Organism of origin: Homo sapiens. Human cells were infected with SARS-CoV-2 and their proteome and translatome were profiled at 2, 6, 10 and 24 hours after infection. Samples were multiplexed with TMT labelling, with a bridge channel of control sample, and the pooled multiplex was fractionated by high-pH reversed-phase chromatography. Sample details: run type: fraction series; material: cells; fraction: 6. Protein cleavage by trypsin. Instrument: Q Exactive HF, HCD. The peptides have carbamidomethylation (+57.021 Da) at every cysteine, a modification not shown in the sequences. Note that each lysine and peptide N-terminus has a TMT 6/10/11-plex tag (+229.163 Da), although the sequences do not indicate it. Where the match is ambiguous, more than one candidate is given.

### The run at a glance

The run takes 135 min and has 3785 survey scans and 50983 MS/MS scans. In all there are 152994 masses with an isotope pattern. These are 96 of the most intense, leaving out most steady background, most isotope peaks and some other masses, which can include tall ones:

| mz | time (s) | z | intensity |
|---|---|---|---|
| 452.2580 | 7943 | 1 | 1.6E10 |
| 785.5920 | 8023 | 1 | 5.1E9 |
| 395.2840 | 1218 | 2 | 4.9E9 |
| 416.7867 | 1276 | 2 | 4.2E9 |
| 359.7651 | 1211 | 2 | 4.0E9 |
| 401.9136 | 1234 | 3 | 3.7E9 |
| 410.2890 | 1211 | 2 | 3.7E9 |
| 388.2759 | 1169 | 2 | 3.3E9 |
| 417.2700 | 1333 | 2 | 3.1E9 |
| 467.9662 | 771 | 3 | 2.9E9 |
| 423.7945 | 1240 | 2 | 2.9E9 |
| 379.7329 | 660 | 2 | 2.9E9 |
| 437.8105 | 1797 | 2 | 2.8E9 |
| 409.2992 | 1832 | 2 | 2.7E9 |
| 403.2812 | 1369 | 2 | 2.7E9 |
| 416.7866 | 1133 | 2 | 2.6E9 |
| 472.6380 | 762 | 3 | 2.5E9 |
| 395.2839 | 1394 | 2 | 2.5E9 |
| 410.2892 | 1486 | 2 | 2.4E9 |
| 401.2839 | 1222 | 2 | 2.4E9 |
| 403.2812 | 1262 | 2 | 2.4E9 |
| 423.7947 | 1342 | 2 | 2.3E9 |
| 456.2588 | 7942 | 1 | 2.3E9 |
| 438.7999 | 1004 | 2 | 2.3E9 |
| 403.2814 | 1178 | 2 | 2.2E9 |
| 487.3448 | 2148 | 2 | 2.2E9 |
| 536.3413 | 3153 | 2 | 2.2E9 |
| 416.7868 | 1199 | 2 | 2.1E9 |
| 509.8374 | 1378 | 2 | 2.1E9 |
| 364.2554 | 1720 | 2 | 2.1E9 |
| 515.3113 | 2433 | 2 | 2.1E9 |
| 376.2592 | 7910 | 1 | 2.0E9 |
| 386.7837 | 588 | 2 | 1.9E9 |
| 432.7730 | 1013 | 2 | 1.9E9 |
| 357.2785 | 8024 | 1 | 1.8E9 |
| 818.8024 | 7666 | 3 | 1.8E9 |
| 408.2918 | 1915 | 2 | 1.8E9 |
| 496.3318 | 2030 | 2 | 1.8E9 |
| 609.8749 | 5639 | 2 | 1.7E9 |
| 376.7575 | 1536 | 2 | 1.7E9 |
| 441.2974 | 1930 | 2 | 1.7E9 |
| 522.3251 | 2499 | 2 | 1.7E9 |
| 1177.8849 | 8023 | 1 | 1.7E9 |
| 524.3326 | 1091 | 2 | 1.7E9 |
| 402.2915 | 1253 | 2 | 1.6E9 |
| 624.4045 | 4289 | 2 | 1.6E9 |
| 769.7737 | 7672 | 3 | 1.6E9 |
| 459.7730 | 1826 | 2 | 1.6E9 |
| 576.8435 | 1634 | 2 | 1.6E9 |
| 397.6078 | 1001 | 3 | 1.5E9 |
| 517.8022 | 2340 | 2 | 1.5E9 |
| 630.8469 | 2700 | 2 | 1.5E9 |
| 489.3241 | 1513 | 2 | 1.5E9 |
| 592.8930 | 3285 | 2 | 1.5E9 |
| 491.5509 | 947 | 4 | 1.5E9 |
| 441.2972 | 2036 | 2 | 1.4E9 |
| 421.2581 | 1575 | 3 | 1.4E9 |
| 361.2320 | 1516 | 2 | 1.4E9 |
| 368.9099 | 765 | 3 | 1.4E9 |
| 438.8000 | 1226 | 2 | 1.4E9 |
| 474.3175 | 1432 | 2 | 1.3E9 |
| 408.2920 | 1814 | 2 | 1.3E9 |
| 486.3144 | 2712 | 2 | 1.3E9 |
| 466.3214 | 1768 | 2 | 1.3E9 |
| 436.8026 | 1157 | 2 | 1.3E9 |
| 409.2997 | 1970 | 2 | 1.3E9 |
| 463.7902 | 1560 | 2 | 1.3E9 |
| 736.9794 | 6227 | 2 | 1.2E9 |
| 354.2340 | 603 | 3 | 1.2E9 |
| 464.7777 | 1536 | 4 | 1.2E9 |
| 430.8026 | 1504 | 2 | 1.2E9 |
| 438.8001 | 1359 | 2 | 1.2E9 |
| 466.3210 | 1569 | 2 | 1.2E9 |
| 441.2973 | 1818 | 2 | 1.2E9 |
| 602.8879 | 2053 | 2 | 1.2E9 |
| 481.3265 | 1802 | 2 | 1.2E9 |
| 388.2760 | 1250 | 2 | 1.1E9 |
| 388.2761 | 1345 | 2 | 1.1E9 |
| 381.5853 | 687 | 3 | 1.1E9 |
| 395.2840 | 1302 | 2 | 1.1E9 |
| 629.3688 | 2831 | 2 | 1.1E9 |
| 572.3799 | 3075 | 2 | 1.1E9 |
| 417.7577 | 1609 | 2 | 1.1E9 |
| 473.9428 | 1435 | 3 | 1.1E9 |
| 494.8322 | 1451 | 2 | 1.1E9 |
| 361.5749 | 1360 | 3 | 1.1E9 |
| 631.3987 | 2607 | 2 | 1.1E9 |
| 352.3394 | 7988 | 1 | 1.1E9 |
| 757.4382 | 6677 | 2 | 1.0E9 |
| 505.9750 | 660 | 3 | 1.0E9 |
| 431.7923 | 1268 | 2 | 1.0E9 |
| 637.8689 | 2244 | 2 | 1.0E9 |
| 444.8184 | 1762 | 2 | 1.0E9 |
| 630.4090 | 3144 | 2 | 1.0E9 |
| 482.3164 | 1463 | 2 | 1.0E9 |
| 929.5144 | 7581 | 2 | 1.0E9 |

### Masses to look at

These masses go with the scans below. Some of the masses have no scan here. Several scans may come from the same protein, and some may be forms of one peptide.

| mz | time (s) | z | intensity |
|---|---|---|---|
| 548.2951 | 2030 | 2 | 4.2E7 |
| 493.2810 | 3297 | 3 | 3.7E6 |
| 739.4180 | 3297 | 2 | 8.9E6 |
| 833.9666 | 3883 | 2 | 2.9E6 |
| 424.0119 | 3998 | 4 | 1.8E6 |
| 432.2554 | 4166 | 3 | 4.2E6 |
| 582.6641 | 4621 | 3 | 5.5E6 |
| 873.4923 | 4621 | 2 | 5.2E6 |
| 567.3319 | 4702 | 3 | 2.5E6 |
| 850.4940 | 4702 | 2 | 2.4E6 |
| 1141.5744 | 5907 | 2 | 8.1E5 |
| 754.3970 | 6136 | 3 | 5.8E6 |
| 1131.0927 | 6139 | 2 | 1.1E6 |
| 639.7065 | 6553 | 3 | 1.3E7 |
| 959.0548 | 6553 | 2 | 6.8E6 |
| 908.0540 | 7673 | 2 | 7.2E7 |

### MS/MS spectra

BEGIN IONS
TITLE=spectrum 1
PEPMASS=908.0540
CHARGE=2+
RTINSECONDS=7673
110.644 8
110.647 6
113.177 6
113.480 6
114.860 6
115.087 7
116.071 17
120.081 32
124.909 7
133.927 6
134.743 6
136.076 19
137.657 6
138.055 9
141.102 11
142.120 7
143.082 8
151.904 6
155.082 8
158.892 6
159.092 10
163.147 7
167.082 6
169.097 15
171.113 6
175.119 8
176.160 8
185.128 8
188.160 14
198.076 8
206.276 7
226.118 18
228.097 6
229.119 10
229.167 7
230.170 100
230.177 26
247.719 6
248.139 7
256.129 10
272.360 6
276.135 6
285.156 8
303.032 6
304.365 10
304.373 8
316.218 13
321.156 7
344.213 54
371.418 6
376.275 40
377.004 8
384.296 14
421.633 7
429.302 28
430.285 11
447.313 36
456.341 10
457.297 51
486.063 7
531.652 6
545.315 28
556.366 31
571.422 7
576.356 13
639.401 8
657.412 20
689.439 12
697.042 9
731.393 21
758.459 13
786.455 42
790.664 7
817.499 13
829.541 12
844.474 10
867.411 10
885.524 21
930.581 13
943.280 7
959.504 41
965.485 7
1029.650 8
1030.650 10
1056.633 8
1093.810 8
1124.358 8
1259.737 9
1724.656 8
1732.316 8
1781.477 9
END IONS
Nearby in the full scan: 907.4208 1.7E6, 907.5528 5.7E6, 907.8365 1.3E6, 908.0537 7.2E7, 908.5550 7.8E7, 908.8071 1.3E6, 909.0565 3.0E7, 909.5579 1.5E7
Peak assignments: 376.275 y1 +K | 447.313 y2 +A | 576.356 y3 +E | 689.439 y4 +L | 817.499 y6 +GA | 930.581 y7 +L | 1029.650 y8 +V | 1259.737 y10 +TE | 344.213 b1 +N | 457.297 b2 +L | 556.366 b3 +V | 657.412 b4 +T | 786.455 b5 +E | 885.524 b6 +V | 430.285 y2-NH3 | 639.401 b4-H2O | 316.218 a1 | 429.302 a2 | 758.459 a5 | 230.170 intact tag | 1030.650 y8 isotope
Leading candidate: NLVTEVLGALEAK
Match confidence: confident

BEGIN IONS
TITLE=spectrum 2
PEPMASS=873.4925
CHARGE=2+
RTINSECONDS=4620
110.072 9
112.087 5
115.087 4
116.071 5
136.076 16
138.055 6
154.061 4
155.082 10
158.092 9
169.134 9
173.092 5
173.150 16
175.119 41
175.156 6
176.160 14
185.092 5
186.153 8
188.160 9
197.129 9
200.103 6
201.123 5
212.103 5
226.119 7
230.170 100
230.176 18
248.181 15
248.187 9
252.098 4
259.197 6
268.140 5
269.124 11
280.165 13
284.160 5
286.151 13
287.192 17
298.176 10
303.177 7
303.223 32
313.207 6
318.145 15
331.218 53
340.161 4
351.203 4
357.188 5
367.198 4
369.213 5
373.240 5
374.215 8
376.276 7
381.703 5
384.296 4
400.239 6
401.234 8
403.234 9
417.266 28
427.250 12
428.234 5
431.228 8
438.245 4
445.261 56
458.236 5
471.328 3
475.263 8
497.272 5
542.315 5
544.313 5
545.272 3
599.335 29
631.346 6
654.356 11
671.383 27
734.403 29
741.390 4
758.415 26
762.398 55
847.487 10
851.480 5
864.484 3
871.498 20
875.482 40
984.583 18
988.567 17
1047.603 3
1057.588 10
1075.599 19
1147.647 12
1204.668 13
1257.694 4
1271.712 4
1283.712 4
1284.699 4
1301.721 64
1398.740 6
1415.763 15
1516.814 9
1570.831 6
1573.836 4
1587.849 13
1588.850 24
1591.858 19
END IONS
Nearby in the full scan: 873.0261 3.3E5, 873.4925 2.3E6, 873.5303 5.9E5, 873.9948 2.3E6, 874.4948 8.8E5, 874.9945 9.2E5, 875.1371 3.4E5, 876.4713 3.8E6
Peak assignments: 175.119 y1 +R | 303.177 y2 +Q | 374.215 y3 +A | 475.263 y4 +T | 671.383 y6 +PV | 758.415 y7 +S | 871.498 y8 +L | 984.583 y9 +L | 1147.647 y10 +Y | 1204.668 y11 +G | 1301.721 y12 +P | 1415.763 y13 +N | 331.218 b1 +T | 445.261 b2 +N | 542.315 b3 +P | 599.335 b4 +G | 762.398 b5 +Y | 875.482 b6 +L | 988.567 b7 +L | 1075.599 b8 +S | 1271.712 b10 +PV | 158.092 y1-NH3 | 286.151 y2-NH3 | 357.188 y3-NH3 | 458.236 y4-NH3 | 654.356 y6-NH3 | 741.390 y7-NH3 | 1283.712 y12-H2O | 1284.699 y12-NH3 | 1398.740 y13-NH3 | 427.250 b2-H2O | 428.234 b2-NH3 | 1057.588 b8-H2O | 303.223 a1 | 417.266 a2 | 734.403 a5 | 847.487 a6 | 1047.603 a8 | 864.484 precursor-H2O++ | 155.082 internal PG | 169.134 internal PV-CO | 173.092 internal TA | 185.092 internal SP | 197.129 internal PV | 200.103 internal AQ | 201.123 internal LS | 212.103 internal NP | 269.124 internal NPG | 280.165 internal LSP-H2O | 284.160 internal SPV | 298.176 internal LSP | 318.145 internal PGY | 369.213 internal PVTA | 431.228 internal PGYL | 497.272 internal PVTAQ | 544.313 internal PGYLL | 631.346 internal PGYLLS | 112.087 imm R-NH3 | 136.076 imm Y | 230.170 intact tag
Leading candidate: TNPGYLLSPVTAQR
Match confidence: confident

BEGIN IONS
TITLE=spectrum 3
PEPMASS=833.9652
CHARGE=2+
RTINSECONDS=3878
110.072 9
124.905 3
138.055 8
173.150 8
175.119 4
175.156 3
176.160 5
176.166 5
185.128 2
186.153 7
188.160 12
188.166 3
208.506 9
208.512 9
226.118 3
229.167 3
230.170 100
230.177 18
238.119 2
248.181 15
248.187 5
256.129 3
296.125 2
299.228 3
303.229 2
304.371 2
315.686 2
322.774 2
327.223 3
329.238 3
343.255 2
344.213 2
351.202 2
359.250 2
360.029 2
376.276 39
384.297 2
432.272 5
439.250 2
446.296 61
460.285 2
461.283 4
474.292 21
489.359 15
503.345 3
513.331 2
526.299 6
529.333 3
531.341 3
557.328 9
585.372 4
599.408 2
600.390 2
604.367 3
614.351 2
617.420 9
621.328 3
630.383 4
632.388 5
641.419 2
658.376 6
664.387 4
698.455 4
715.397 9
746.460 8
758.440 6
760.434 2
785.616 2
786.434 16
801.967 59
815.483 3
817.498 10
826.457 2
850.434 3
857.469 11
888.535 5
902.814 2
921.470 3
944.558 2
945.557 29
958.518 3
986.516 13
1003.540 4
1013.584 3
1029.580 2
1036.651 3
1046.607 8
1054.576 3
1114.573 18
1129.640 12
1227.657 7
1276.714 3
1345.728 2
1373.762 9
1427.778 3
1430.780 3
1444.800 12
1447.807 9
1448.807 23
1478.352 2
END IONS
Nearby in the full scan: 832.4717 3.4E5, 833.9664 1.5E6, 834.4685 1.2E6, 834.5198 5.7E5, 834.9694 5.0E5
Peak assignments: no ion series assigned
Leading candidate: unidentified

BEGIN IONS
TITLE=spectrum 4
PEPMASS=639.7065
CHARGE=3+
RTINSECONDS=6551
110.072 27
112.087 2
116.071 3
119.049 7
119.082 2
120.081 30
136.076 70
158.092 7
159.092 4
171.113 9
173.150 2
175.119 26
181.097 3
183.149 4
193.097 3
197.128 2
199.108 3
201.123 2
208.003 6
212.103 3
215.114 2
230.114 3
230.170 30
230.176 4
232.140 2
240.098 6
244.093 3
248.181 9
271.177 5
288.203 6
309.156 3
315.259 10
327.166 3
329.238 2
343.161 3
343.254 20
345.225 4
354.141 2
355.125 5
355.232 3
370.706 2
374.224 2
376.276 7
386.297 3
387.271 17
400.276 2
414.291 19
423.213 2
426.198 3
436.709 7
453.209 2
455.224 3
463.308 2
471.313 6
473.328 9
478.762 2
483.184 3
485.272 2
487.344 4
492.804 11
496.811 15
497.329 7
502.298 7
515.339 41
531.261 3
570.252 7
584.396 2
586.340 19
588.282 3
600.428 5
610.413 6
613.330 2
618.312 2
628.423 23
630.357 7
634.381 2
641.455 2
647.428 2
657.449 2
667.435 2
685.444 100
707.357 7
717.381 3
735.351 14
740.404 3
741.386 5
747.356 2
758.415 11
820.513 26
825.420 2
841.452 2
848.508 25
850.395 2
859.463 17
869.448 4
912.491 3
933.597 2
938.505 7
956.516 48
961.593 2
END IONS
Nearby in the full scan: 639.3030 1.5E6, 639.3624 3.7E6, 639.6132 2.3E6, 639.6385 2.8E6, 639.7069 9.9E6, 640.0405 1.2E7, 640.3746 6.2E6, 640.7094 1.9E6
Peak assignments: 175.119 y1 +R | 288.203 y2 +L | 387.271 y3 +V | 502.298 y4 +D | 630.357 y5 +Q | 758.415 y6 +Q | 859.463 y7 +T | 956.516 y8 +P | 478.762 y8++ | 343.254 b1 +I | 414.291 b2 +A | 515.339 b3 +T | 628.423 b4 +L | 685.444 b5 +G | 848.508 b6 +Y | 961.593 b7 +L | 158.092 y1-NH3 | 271.177 y2-NH3 | 485.272 y4-NH3 | 613.330 y5-NH3 | 740.404 y6-H2O | 741.386 y6-NH3 | 370.706 y6-H2O++ | 841.452 y7-H2O | 938.505 y8-H2O | 497.329 b3-H2O | 610.413 b4-H2O | 667.435 b5-H2O | 315.259 a1 | 386.297 a2 | 487.344 a3 | 600.428 a4 | 657.449 a5 | 820.513 a6 | 933.597 a7 | 171.113 internal LG | 181.097 internal PT-H2O | 199.108 internal PT | 212.103 internal TQ-H2O | 230.114 internal TQ | 244.093 internal QD | 309.156 internal PTQ-H2O | 327.166 internal PTQ | 343.161 internal QDV | 455.224 internal PTQQ | 570.252 internal PTQQD | 112.087 imm R-NH3 | 136.076 imm Y | 230.170 intact tag
Leading candidate: IATLGYLPTQQDVLR
Match confidence: confident

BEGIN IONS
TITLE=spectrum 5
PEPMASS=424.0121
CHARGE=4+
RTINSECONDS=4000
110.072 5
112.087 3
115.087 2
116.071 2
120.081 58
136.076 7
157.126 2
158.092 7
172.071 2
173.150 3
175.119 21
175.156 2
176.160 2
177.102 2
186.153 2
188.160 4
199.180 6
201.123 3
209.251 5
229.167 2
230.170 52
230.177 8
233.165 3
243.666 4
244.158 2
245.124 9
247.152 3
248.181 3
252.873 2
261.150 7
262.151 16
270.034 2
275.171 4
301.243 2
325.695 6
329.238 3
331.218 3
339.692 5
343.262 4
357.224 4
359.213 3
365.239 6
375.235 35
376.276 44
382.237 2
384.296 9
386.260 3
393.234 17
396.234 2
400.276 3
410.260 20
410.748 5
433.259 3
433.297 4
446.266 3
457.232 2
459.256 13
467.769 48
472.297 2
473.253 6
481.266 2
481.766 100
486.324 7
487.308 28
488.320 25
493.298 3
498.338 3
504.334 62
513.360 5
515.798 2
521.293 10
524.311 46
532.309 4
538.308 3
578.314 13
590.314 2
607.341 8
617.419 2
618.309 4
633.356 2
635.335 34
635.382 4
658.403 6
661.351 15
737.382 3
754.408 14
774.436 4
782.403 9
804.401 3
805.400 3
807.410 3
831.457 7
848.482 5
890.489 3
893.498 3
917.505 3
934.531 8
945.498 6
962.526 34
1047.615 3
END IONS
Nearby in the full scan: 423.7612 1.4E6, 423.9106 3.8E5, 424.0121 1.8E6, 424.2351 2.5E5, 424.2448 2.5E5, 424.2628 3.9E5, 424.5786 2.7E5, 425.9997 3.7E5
Peak assignments: 376.276 y1 +K | 504.334 y2 +Q | 617.419 y3 +I | 393.234 b1 +Y | 275.171 b2++ +R | 339.692 b3++ +E | 396.234 b4++ +L | 848.482 b5 +G | 962.526 b6 +N | 481.766 b6++ | 538.308 b7++ +I | 486.324 y2-H2O | 487.308 y2-NH3 | 244.158 y2-NH3++ | 532.309 b2-NH3 | 661.351 b3-NH3 | 774.436 b4-NH3 | 831.457 b5-NH3 | 945.498 b6-NH3 | 473.253 b6-NH3++ | 365.239 a1 | 934.531 a6 | 112.087 imm R-NH3 | 136.076 imm Y | 230.170 intact tag
Leading candidate: YRELGNIIQK via the M+1 peak
Match confidence: confident

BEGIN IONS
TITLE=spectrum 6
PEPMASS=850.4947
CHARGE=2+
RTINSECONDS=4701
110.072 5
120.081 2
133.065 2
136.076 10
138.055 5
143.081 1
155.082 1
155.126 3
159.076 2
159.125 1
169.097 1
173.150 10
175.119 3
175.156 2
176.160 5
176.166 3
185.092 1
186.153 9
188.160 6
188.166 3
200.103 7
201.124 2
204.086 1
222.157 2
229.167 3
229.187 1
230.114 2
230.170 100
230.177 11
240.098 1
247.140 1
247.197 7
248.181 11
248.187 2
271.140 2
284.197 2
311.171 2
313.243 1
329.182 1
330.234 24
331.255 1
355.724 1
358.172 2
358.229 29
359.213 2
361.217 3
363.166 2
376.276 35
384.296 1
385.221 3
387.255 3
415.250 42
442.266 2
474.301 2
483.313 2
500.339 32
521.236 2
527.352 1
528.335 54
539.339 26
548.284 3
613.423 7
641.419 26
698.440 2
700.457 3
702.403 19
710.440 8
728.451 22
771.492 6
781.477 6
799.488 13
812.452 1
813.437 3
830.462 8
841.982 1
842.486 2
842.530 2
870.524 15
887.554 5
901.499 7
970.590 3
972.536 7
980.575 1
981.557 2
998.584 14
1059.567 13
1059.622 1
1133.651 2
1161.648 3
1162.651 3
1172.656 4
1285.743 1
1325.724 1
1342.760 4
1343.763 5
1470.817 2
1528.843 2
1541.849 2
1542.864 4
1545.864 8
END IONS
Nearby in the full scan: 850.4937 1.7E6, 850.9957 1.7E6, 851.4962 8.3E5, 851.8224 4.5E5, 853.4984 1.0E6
Peak assignments: 376.276 y1 +K | 539.339 y2 +Y | 702.403 y3 +Y | 830.462 y4 +Q | 901.499 y5 +A | 972.536 y6 +A | 1059.567 y7 +S | 1172.656 y8 +I | 1285.743 y9 +L | 1342.760 y10 +G | 358.229 b1 +Q | 415.250 b2 +G | 528.335 b3 +L | 641.419 b4 +I | 728.451 b5 +S | 799.488 b6 +A | 870.524 b7 +A | 998.584 b8 +Q | 1161.648 b9 +Y | 812.452 y4-H2O | 813.437 y4-NH3 | 1325.724 y10-NH3 | 710.440 b5-H2O | 781.477 b6-H2O | 980.575 b8-H2O | 981.557 b8-NH3 | 330.234 a1 | 387.255 a2 | 500.339 a3 | 613.423 a4 | 700.457 a5 | 771.492 a6 | 842.530 a7 | 970.590 a8 | 1133.651 a9 | 841.982 precursor-NH3++ | 143.081 internal AA | 159.076 internal SA | 200.103 internal AQ | 201.124 internal IS | 230.114 internal SAA | 271.140 internal AAQ | 284.197 internal GLI | 358.172 internal SAAQ | 363.166 internal AQY | 136.076 imm Y | 230.170 intact tag | 842.486 precursor-NH3++ isotope | 1162.651 b9 isotope | 1343.763 y10 isotope
Leading candidate: QGLISAAQYYK
Match confidence: confident

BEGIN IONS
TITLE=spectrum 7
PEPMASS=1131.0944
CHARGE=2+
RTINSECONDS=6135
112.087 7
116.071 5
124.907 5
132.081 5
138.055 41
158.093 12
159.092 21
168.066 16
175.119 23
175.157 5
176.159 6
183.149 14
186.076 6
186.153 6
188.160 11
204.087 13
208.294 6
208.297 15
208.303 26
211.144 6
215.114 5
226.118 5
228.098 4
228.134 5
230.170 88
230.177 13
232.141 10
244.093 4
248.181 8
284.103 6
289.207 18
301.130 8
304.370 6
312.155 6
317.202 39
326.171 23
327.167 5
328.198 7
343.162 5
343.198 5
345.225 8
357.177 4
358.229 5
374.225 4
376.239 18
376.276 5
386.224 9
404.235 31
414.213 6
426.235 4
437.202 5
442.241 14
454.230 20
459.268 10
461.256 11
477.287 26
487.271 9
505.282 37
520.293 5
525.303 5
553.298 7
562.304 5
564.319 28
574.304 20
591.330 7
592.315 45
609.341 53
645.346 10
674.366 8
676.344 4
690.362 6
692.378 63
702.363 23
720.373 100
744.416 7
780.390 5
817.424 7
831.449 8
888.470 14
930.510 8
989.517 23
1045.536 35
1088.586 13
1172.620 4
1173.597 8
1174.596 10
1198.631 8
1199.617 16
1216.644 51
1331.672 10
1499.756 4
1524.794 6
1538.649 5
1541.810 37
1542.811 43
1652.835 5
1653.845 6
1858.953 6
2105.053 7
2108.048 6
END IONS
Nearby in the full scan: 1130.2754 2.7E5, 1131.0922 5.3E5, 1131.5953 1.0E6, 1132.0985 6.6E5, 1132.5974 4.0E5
Peak assignments: 175.119 y1 +R | 232.141 y2 +G | 345.225 y3 +L | 459.268 y4 +N | 645.346 y5 +W | 744.416 y6 +V | 831.449 y7 +S | 888.470 y8 +G | 989.517 y9 +T | 1088.586 y10 +V | 1216.644 y11 +Q | 1331.672 y12 +D | 1541.810 y14 +PL | 317.202 b1 +S | 404.235 b2 +S | 505.282 b3 +T | 592.315 b4 +S | 720.373 b5 +Q | 817.424 b6 +P | 930.510 b7 +L | 1045.536 b8 +D | 1173.597 b9 +Q | 158.093 y1-NH3 | 215.114 y2-NH3 | 328.198 y3-NH3 | 442.241 y4-NH3 | 1198.631 y11-H2O | 1199.617 y11-NH3 | 1524.794 y14-NH3 | 1652.835 y15-NH3 | 386.224 b2-H2O | 487.271 b3-H2O | 574.304 b4-H2O | 702.363 b5-H2O | 1499.756 b13-H2O | 289.207 a1 | 376.239 a2 | 477.287 a3 | 564.319 a4 | 692.378 a5 | 183.149 internal PL-CO | 211.144 internal PL | 226.118 internal QP | 228.134 internal QV | 244.093 internal DQ | 301.130 internal WN | 326.171 internal PLD | 343.162 internal DQV | 357.177 internal LDQ | 414.213 internal WNL | 426.235 internal SQPL | 454.230 internal QPLD | 553.298 internal PLDQV | 112.087 imm R-NH3 | 159.092 imm W | 230.170 intact tag | 1174.596 b9 isotope | 1542.811 y14 isotope | 1653.845 y15-NH3 isotope
Leading candidate: SSTSQPLDQVTGSVWNLGR
Match confidence: confident

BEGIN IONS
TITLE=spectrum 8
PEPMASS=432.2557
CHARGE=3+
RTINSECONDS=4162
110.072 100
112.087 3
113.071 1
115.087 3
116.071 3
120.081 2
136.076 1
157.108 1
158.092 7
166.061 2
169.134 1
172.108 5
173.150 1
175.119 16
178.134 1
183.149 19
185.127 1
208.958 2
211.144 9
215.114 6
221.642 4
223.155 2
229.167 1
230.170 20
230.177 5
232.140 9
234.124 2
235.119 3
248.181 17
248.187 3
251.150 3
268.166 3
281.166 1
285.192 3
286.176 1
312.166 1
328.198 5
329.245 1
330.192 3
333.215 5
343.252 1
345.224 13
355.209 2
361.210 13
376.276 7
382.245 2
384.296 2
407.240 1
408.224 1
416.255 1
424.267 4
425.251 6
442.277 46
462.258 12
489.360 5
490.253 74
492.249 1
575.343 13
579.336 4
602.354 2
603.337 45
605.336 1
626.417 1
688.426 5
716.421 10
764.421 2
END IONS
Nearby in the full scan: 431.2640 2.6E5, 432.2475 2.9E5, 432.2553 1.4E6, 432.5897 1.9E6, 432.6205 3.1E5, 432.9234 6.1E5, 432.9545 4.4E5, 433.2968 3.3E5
Peak assignments: 175.119 y1 +R | 232.140 y2 +G | 345.224 y3 +L | 442.277 y4 +P | 221.642 y4++ | 579.336 y5 +H | 361.210 b1 +M | 490.253 b2 +E | 603.337 b3 +L | 716.421 b4 +L | 157.108 y1-H2O | 158.092 y1-NH3 | 215.114 y2-NH3 | 328.198 y3-NH3 | 424.267 y4-H2O | 425.251 y4-NH3 | 333.215 a1 | 462.258 a2 | 575.343 a3 | 688.426 a4 | 183.149 internal PL-CO | 211.144 internal PL | 223.155 internal LH-CO | 235.119 internal HP | 251.150 internal LH | 268.166 internal PLG | 110.072 imm H | 112.087 imm R-NH3 | 230.170 intact tag
Leading candidate: MELLHPLGR
Match confidence: confident

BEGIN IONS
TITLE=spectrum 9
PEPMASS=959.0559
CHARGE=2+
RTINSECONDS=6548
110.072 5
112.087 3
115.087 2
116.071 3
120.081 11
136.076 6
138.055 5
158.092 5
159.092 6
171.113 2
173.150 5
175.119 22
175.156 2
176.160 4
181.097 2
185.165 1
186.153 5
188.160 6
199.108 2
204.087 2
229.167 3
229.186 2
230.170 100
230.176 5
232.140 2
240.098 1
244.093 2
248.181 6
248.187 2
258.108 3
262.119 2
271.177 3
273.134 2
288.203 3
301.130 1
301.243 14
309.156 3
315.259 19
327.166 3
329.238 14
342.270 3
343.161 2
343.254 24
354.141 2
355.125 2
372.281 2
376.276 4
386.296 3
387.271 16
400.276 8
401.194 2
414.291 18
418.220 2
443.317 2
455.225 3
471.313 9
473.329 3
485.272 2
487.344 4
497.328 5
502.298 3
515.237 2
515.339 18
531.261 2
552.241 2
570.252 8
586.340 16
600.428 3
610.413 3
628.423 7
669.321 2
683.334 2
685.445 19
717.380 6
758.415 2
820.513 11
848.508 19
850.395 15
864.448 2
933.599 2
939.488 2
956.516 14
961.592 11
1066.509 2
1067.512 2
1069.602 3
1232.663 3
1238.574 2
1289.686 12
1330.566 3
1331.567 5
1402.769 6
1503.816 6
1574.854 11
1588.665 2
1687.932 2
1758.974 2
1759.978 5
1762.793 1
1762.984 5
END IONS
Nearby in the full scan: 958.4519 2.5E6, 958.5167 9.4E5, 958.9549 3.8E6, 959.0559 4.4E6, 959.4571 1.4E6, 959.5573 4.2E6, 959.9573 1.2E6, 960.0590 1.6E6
Same neutral mass as scan 4, at another charge and at about the same time. Shared peaks include scan 4's b6, b7, y1, y2, y3, y4, y6 and y8.
Peak assignments: 175.119 y1 +R | 288.203 y2 +L | 387.271 y3 +V | 502.298 y4 +D | 758.415 y6 +QQ | 956.516 y8 +PT | 1069.602 y9 +L | 1232.663 y10 +Y | 1289.686 y11 +G | 1402.769 y12 +L | 1503.816 y13 +T | 1574.854 y14 +A | 343.254 b1 +I | 414.291 b2 +A | 515.339 b3 +T | 628.423 b4 +L | 685.445 b5 +G | 848.508 b6 +Y | 961.592 b7 +L | 158.092 y1-NH3 | 271.177 y2-NH3 | 485.272 y4-NH3 | 939.488 y8-NH3 | 497.328 b3-H2O | 610.413 b4-H2O | 315.259 a1 | 386.296 a2 | 487.344 a3 | 600.428 a4 | 820.513 a6 | 933.599 a7 | 171.113 internal LG | 181.097 internal PT-H2O | 199.108 internal PT | 244.093 internal QD | 309.156 internal PTQ-H2O | 327.166 internal PTQ | 343.161 internal QDV | 455.225 internal PTQQ | 570.252 internal PTQQD | 669.321 internal PTQQDV | 112.087 imm R-NH3 | 136.076 imm Y | 230.170 intact tag
Leading candidate: IATLGYLPTQQDVLR
Match confidence: confident

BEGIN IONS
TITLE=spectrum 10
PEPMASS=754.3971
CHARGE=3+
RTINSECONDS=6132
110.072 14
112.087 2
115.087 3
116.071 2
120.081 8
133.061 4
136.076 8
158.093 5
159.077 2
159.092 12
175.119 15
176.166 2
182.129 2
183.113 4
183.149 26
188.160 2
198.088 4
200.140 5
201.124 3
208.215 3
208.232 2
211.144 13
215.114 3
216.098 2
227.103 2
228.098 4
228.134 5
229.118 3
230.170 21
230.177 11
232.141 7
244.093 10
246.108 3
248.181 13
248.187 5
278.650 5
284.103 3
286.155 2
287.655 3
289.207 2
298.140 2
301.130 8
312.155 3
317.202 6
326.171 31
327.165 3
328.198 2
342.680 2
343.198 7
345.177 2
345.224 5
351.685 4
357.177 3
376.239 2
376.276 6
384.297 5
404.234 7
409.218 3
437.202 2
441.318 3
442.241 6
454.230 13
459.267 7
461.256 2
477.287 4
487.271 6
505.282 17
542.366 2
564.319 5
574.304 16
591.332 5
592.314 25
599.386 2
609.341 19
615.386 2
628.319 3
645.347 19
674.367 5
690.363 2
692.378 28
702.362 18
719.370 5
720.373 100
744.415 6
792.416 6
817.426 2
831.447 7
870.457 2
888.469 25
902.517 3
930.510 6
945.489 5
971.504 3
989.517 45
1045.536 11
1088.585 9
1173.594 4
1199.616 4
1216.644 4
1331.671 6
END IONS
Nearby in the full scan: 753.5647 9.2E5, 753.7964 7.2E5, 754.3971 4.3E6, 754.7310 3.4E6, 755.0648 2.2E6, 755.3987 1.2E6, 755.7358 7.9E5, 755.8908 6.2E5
Same neutral mass as scan 7, in a different charge state and at about the same time. Recurring here: scan 7's y5, y6, y7, y8, y9, y10, y11 and y12.
Peak assignments: 175.119 y1 +R | 232.141 y2 +G | 345.224 y3 +L | 459.267 y4 +N | 645.347 y5 +W | 744.415 y6 +V | 831.447 y7 +S | 888.469 y8 +G | 989.517 y9 +T | 1088.585 y10 +V | 1216.644 y11 +Q | 1331.671 y12 +D | 317.202 b1 +S | 404.234 b2 +S | 505.282 b3 +T | 592.314 b4 +S | 720.373 b5 +Q | 817.426 b6 +P | 930.510 b7 +L | 1045.536 b8 +D | 1173.594 b9 +Q | 158.093 y1-NH3 | 215.114 y2-NH3 | 328.198 y3-NH3 | 442.241 y4-NH3 | 628.319 y5-NH3 | 870.457 y8-H2O | 971.504 y9-H2O | 1199.616 y11-NH3 | 487.271 b3-H2O | 574.304 b4-H2O | 702.362 b5-H2O | 289.207 a1 | 376.239 a2 | 477.287 a3 | 564.319 a4 | 692.378 a5 | 902.517 a7 | 159.077 internal TG | 183.113 internal VT-H2O | 183.149 internal PL-CO | 198.088 internal SQ-H2O | 200.140 internal QV-CO | 201.124 internal VT | 211.144 internal PL | 216.098 internal SQ | 228.098 internal TGS-H2O | 228.134 internal QV | 229.118 internal LD | 244.093 internal DQ | 246.108 internal TGS | 286.155 internal VW | 301.130 internal WN | 326.171 internal PLD | 345.177 internal VTGS | 357.177 internal LDQ | 454.230 internal QPLD | 112.087 imm R-NH3 | 159.092 imm W | 230.170 intact tag
Leading candidate: SSTSQPLDQVTGSVWNLGR
Match confidence: confident

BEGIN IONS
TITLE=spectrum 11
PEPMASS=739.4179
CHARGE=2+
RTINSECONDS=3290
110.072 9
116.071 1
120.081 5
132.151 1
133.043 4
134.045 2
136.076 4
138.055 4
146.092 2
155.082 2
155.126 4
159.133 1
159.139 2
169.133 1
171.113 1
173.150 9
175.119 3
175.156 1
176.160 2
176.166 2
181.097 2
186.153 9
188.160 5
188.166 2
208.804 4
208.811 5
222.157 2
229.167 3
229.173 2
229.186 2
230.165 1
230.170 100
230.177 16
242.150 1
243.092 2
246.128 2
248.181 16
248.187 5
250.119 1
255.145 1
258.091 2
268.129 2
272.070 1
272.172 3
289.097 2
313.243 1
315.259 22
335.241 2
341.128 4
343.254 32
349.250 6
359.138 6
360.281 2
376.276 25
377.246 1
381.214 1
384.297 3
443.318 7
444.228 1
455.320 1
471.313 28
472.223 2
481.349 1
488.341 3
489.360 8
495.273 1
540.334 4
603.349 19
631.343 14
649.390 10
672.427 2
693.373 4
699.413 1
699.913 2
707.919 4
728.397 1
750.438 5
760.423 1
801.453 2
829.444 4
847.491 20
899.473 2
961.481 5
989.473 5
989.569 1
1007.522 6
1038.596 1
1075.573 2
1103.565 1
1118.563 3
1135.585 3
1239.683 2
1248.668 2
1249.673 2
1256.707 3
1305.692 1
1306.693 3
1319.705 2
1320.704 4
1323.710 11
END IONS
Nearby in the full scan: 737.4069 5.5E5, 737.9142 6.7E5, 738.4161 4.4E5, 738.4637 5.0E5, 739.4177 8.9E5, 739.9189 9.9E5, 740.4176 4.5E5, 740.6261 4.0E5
Peak assignments: 376.276 y1 +K | 489.360 y2 +I | 649.390 y3 +C | 750.438 y4 +T | 847.491 y5 +P | 1007.522 y6 +C | 1135.585 y7 +Q | 343.254 b1 +L | 471.313 b2 +Q | 631.343 b3 +C | 728.397 b4 +P | 829.444 b5 +T | 989.473 b6 +C | 1118.563 y7-NH3 | 315.259 a1 | 443.318 a2 | 603.349 a3 | 801.453 a5 | 961.481 a6 | 341.128 internal CPT-H2O | 359.138 internal CPT | 472.223 internal PTCI | 133.043 imm C(cam) | 230.170 intact tag
Leading candidate: LQCPTCIK
Match confidence: confident

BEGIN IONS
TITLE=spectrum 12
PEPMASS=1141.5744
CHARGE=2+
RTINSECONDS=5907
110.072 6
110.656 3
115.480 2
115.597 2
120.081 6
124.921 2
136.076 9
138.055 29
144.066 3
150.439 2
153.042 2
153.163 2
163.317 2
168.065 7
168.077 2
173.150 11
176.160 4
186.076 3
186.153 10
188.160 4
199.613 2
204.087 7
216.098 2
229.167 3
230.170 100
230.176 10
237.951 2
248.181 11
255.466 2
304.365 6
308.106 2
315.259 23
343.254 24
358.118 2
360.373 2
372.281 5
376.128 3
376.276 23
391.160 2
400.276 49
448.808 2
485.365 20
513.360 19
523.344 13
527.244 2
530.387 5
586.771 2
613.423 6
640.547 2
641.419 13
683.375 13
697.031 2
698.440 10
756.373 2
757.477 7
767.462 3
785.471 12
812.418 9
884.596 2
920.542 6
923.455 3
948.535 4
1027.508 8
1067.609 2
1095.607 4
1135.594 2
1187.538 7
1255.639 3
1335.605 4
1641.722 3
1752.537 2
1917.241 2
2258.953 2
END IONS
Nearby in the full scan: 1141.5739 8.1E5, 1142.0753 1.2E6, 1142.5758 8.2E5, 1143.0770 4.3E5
Peak assignments: 376.276 y1 +K | 523.344 y2 +F | 683.375 y3 +C | 812.418 y4 +E | 1027.508 y6 +SQ | 1187.538 y7 +C | 1641.722 y11 | 343.254 b1 +L | 400.276 b2 +G | 513.360 b3 +I | 641.419 b4 +Q | 698.440 b5 +G | 785.471 b6 +S | 948.535 b7 +Y | 1095.607 b8 +F | 1255.639 b9 +C | 923.455 y5-NH3 | 767.462 b6-H2O | 315.259 a1 | 372.281 a2 | 485.365 a3 | 613.423 a4 | 757.477 a6 | 920.542 a7 | 1067.609 a8 | 216.098 internal SQ | 308.106 internal FC | 358.118 internal CSQ-H2O | 376.128 internal CSQ | 120.081 imm F | 136.076 imm Y | 230.170 intact tag
Leading candidate: LGIQGSYFCSQECFK
Match confidence: confident

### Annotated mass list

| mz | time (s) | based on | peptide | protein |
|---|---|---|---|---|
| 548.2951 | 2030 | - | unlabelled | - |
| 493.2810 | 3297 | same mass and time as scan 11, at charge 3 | LQCPTCIK | METAP1 |
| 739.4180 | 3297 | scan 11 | LQCPTCIK | METAP1 |
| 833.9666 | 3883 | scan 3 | unlabelled | - |
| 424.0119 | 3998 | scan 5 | YRELGNIIQK via the M+1 peak | METAP1 |
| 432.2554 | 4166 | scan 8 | MELLHPLGR | MCEE |
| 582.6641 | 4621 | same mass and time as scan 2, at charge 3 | TNPGYLLSPVTAQR | PIK3C2A |
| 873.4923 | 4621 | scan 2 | TNPGYLLSPVTAQR | PIK3C2A |
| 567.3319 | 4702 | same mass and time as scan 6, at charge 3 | QGLISAAQYYK | ZNF598 |
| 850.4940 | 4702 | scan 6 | QGLISAAQYYK | ZNF598 |
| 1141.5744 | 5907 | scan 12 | LGIQGSYFCSQECFK | METAP1 |
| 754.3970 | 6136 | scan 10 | SSTSQPLDQVTGSVWNLGR | MCEE |
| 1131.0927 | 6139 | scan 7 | SSTSQPLDQVTGSVWNLGR | MCEE |
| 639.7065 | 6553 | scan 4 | IATLGYLPTQQDVLR | GNA11 |
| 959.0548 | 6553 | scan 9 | IATLGYLPTQQDVLR | GNA11 |
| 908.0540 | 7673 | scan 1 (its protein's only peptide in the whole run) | NLVTEVLGALEAK | REEP6 (rests on one peptide) |

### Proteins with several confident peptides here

- Scans 5, 11 and 12: 3 peptides of Methionine aminopeptidase 1 (METAP1, P53582). These scans cover residues 20-42 and 269-278 of its 386 residues.
- Scans 7, 8 and 10: 2 peptides of Methylmalonyl-CoA epimerase, mitochondrial (MCEE, Q96PE7). These scans cover residues 29-47 and 96-104 of its 176 residues.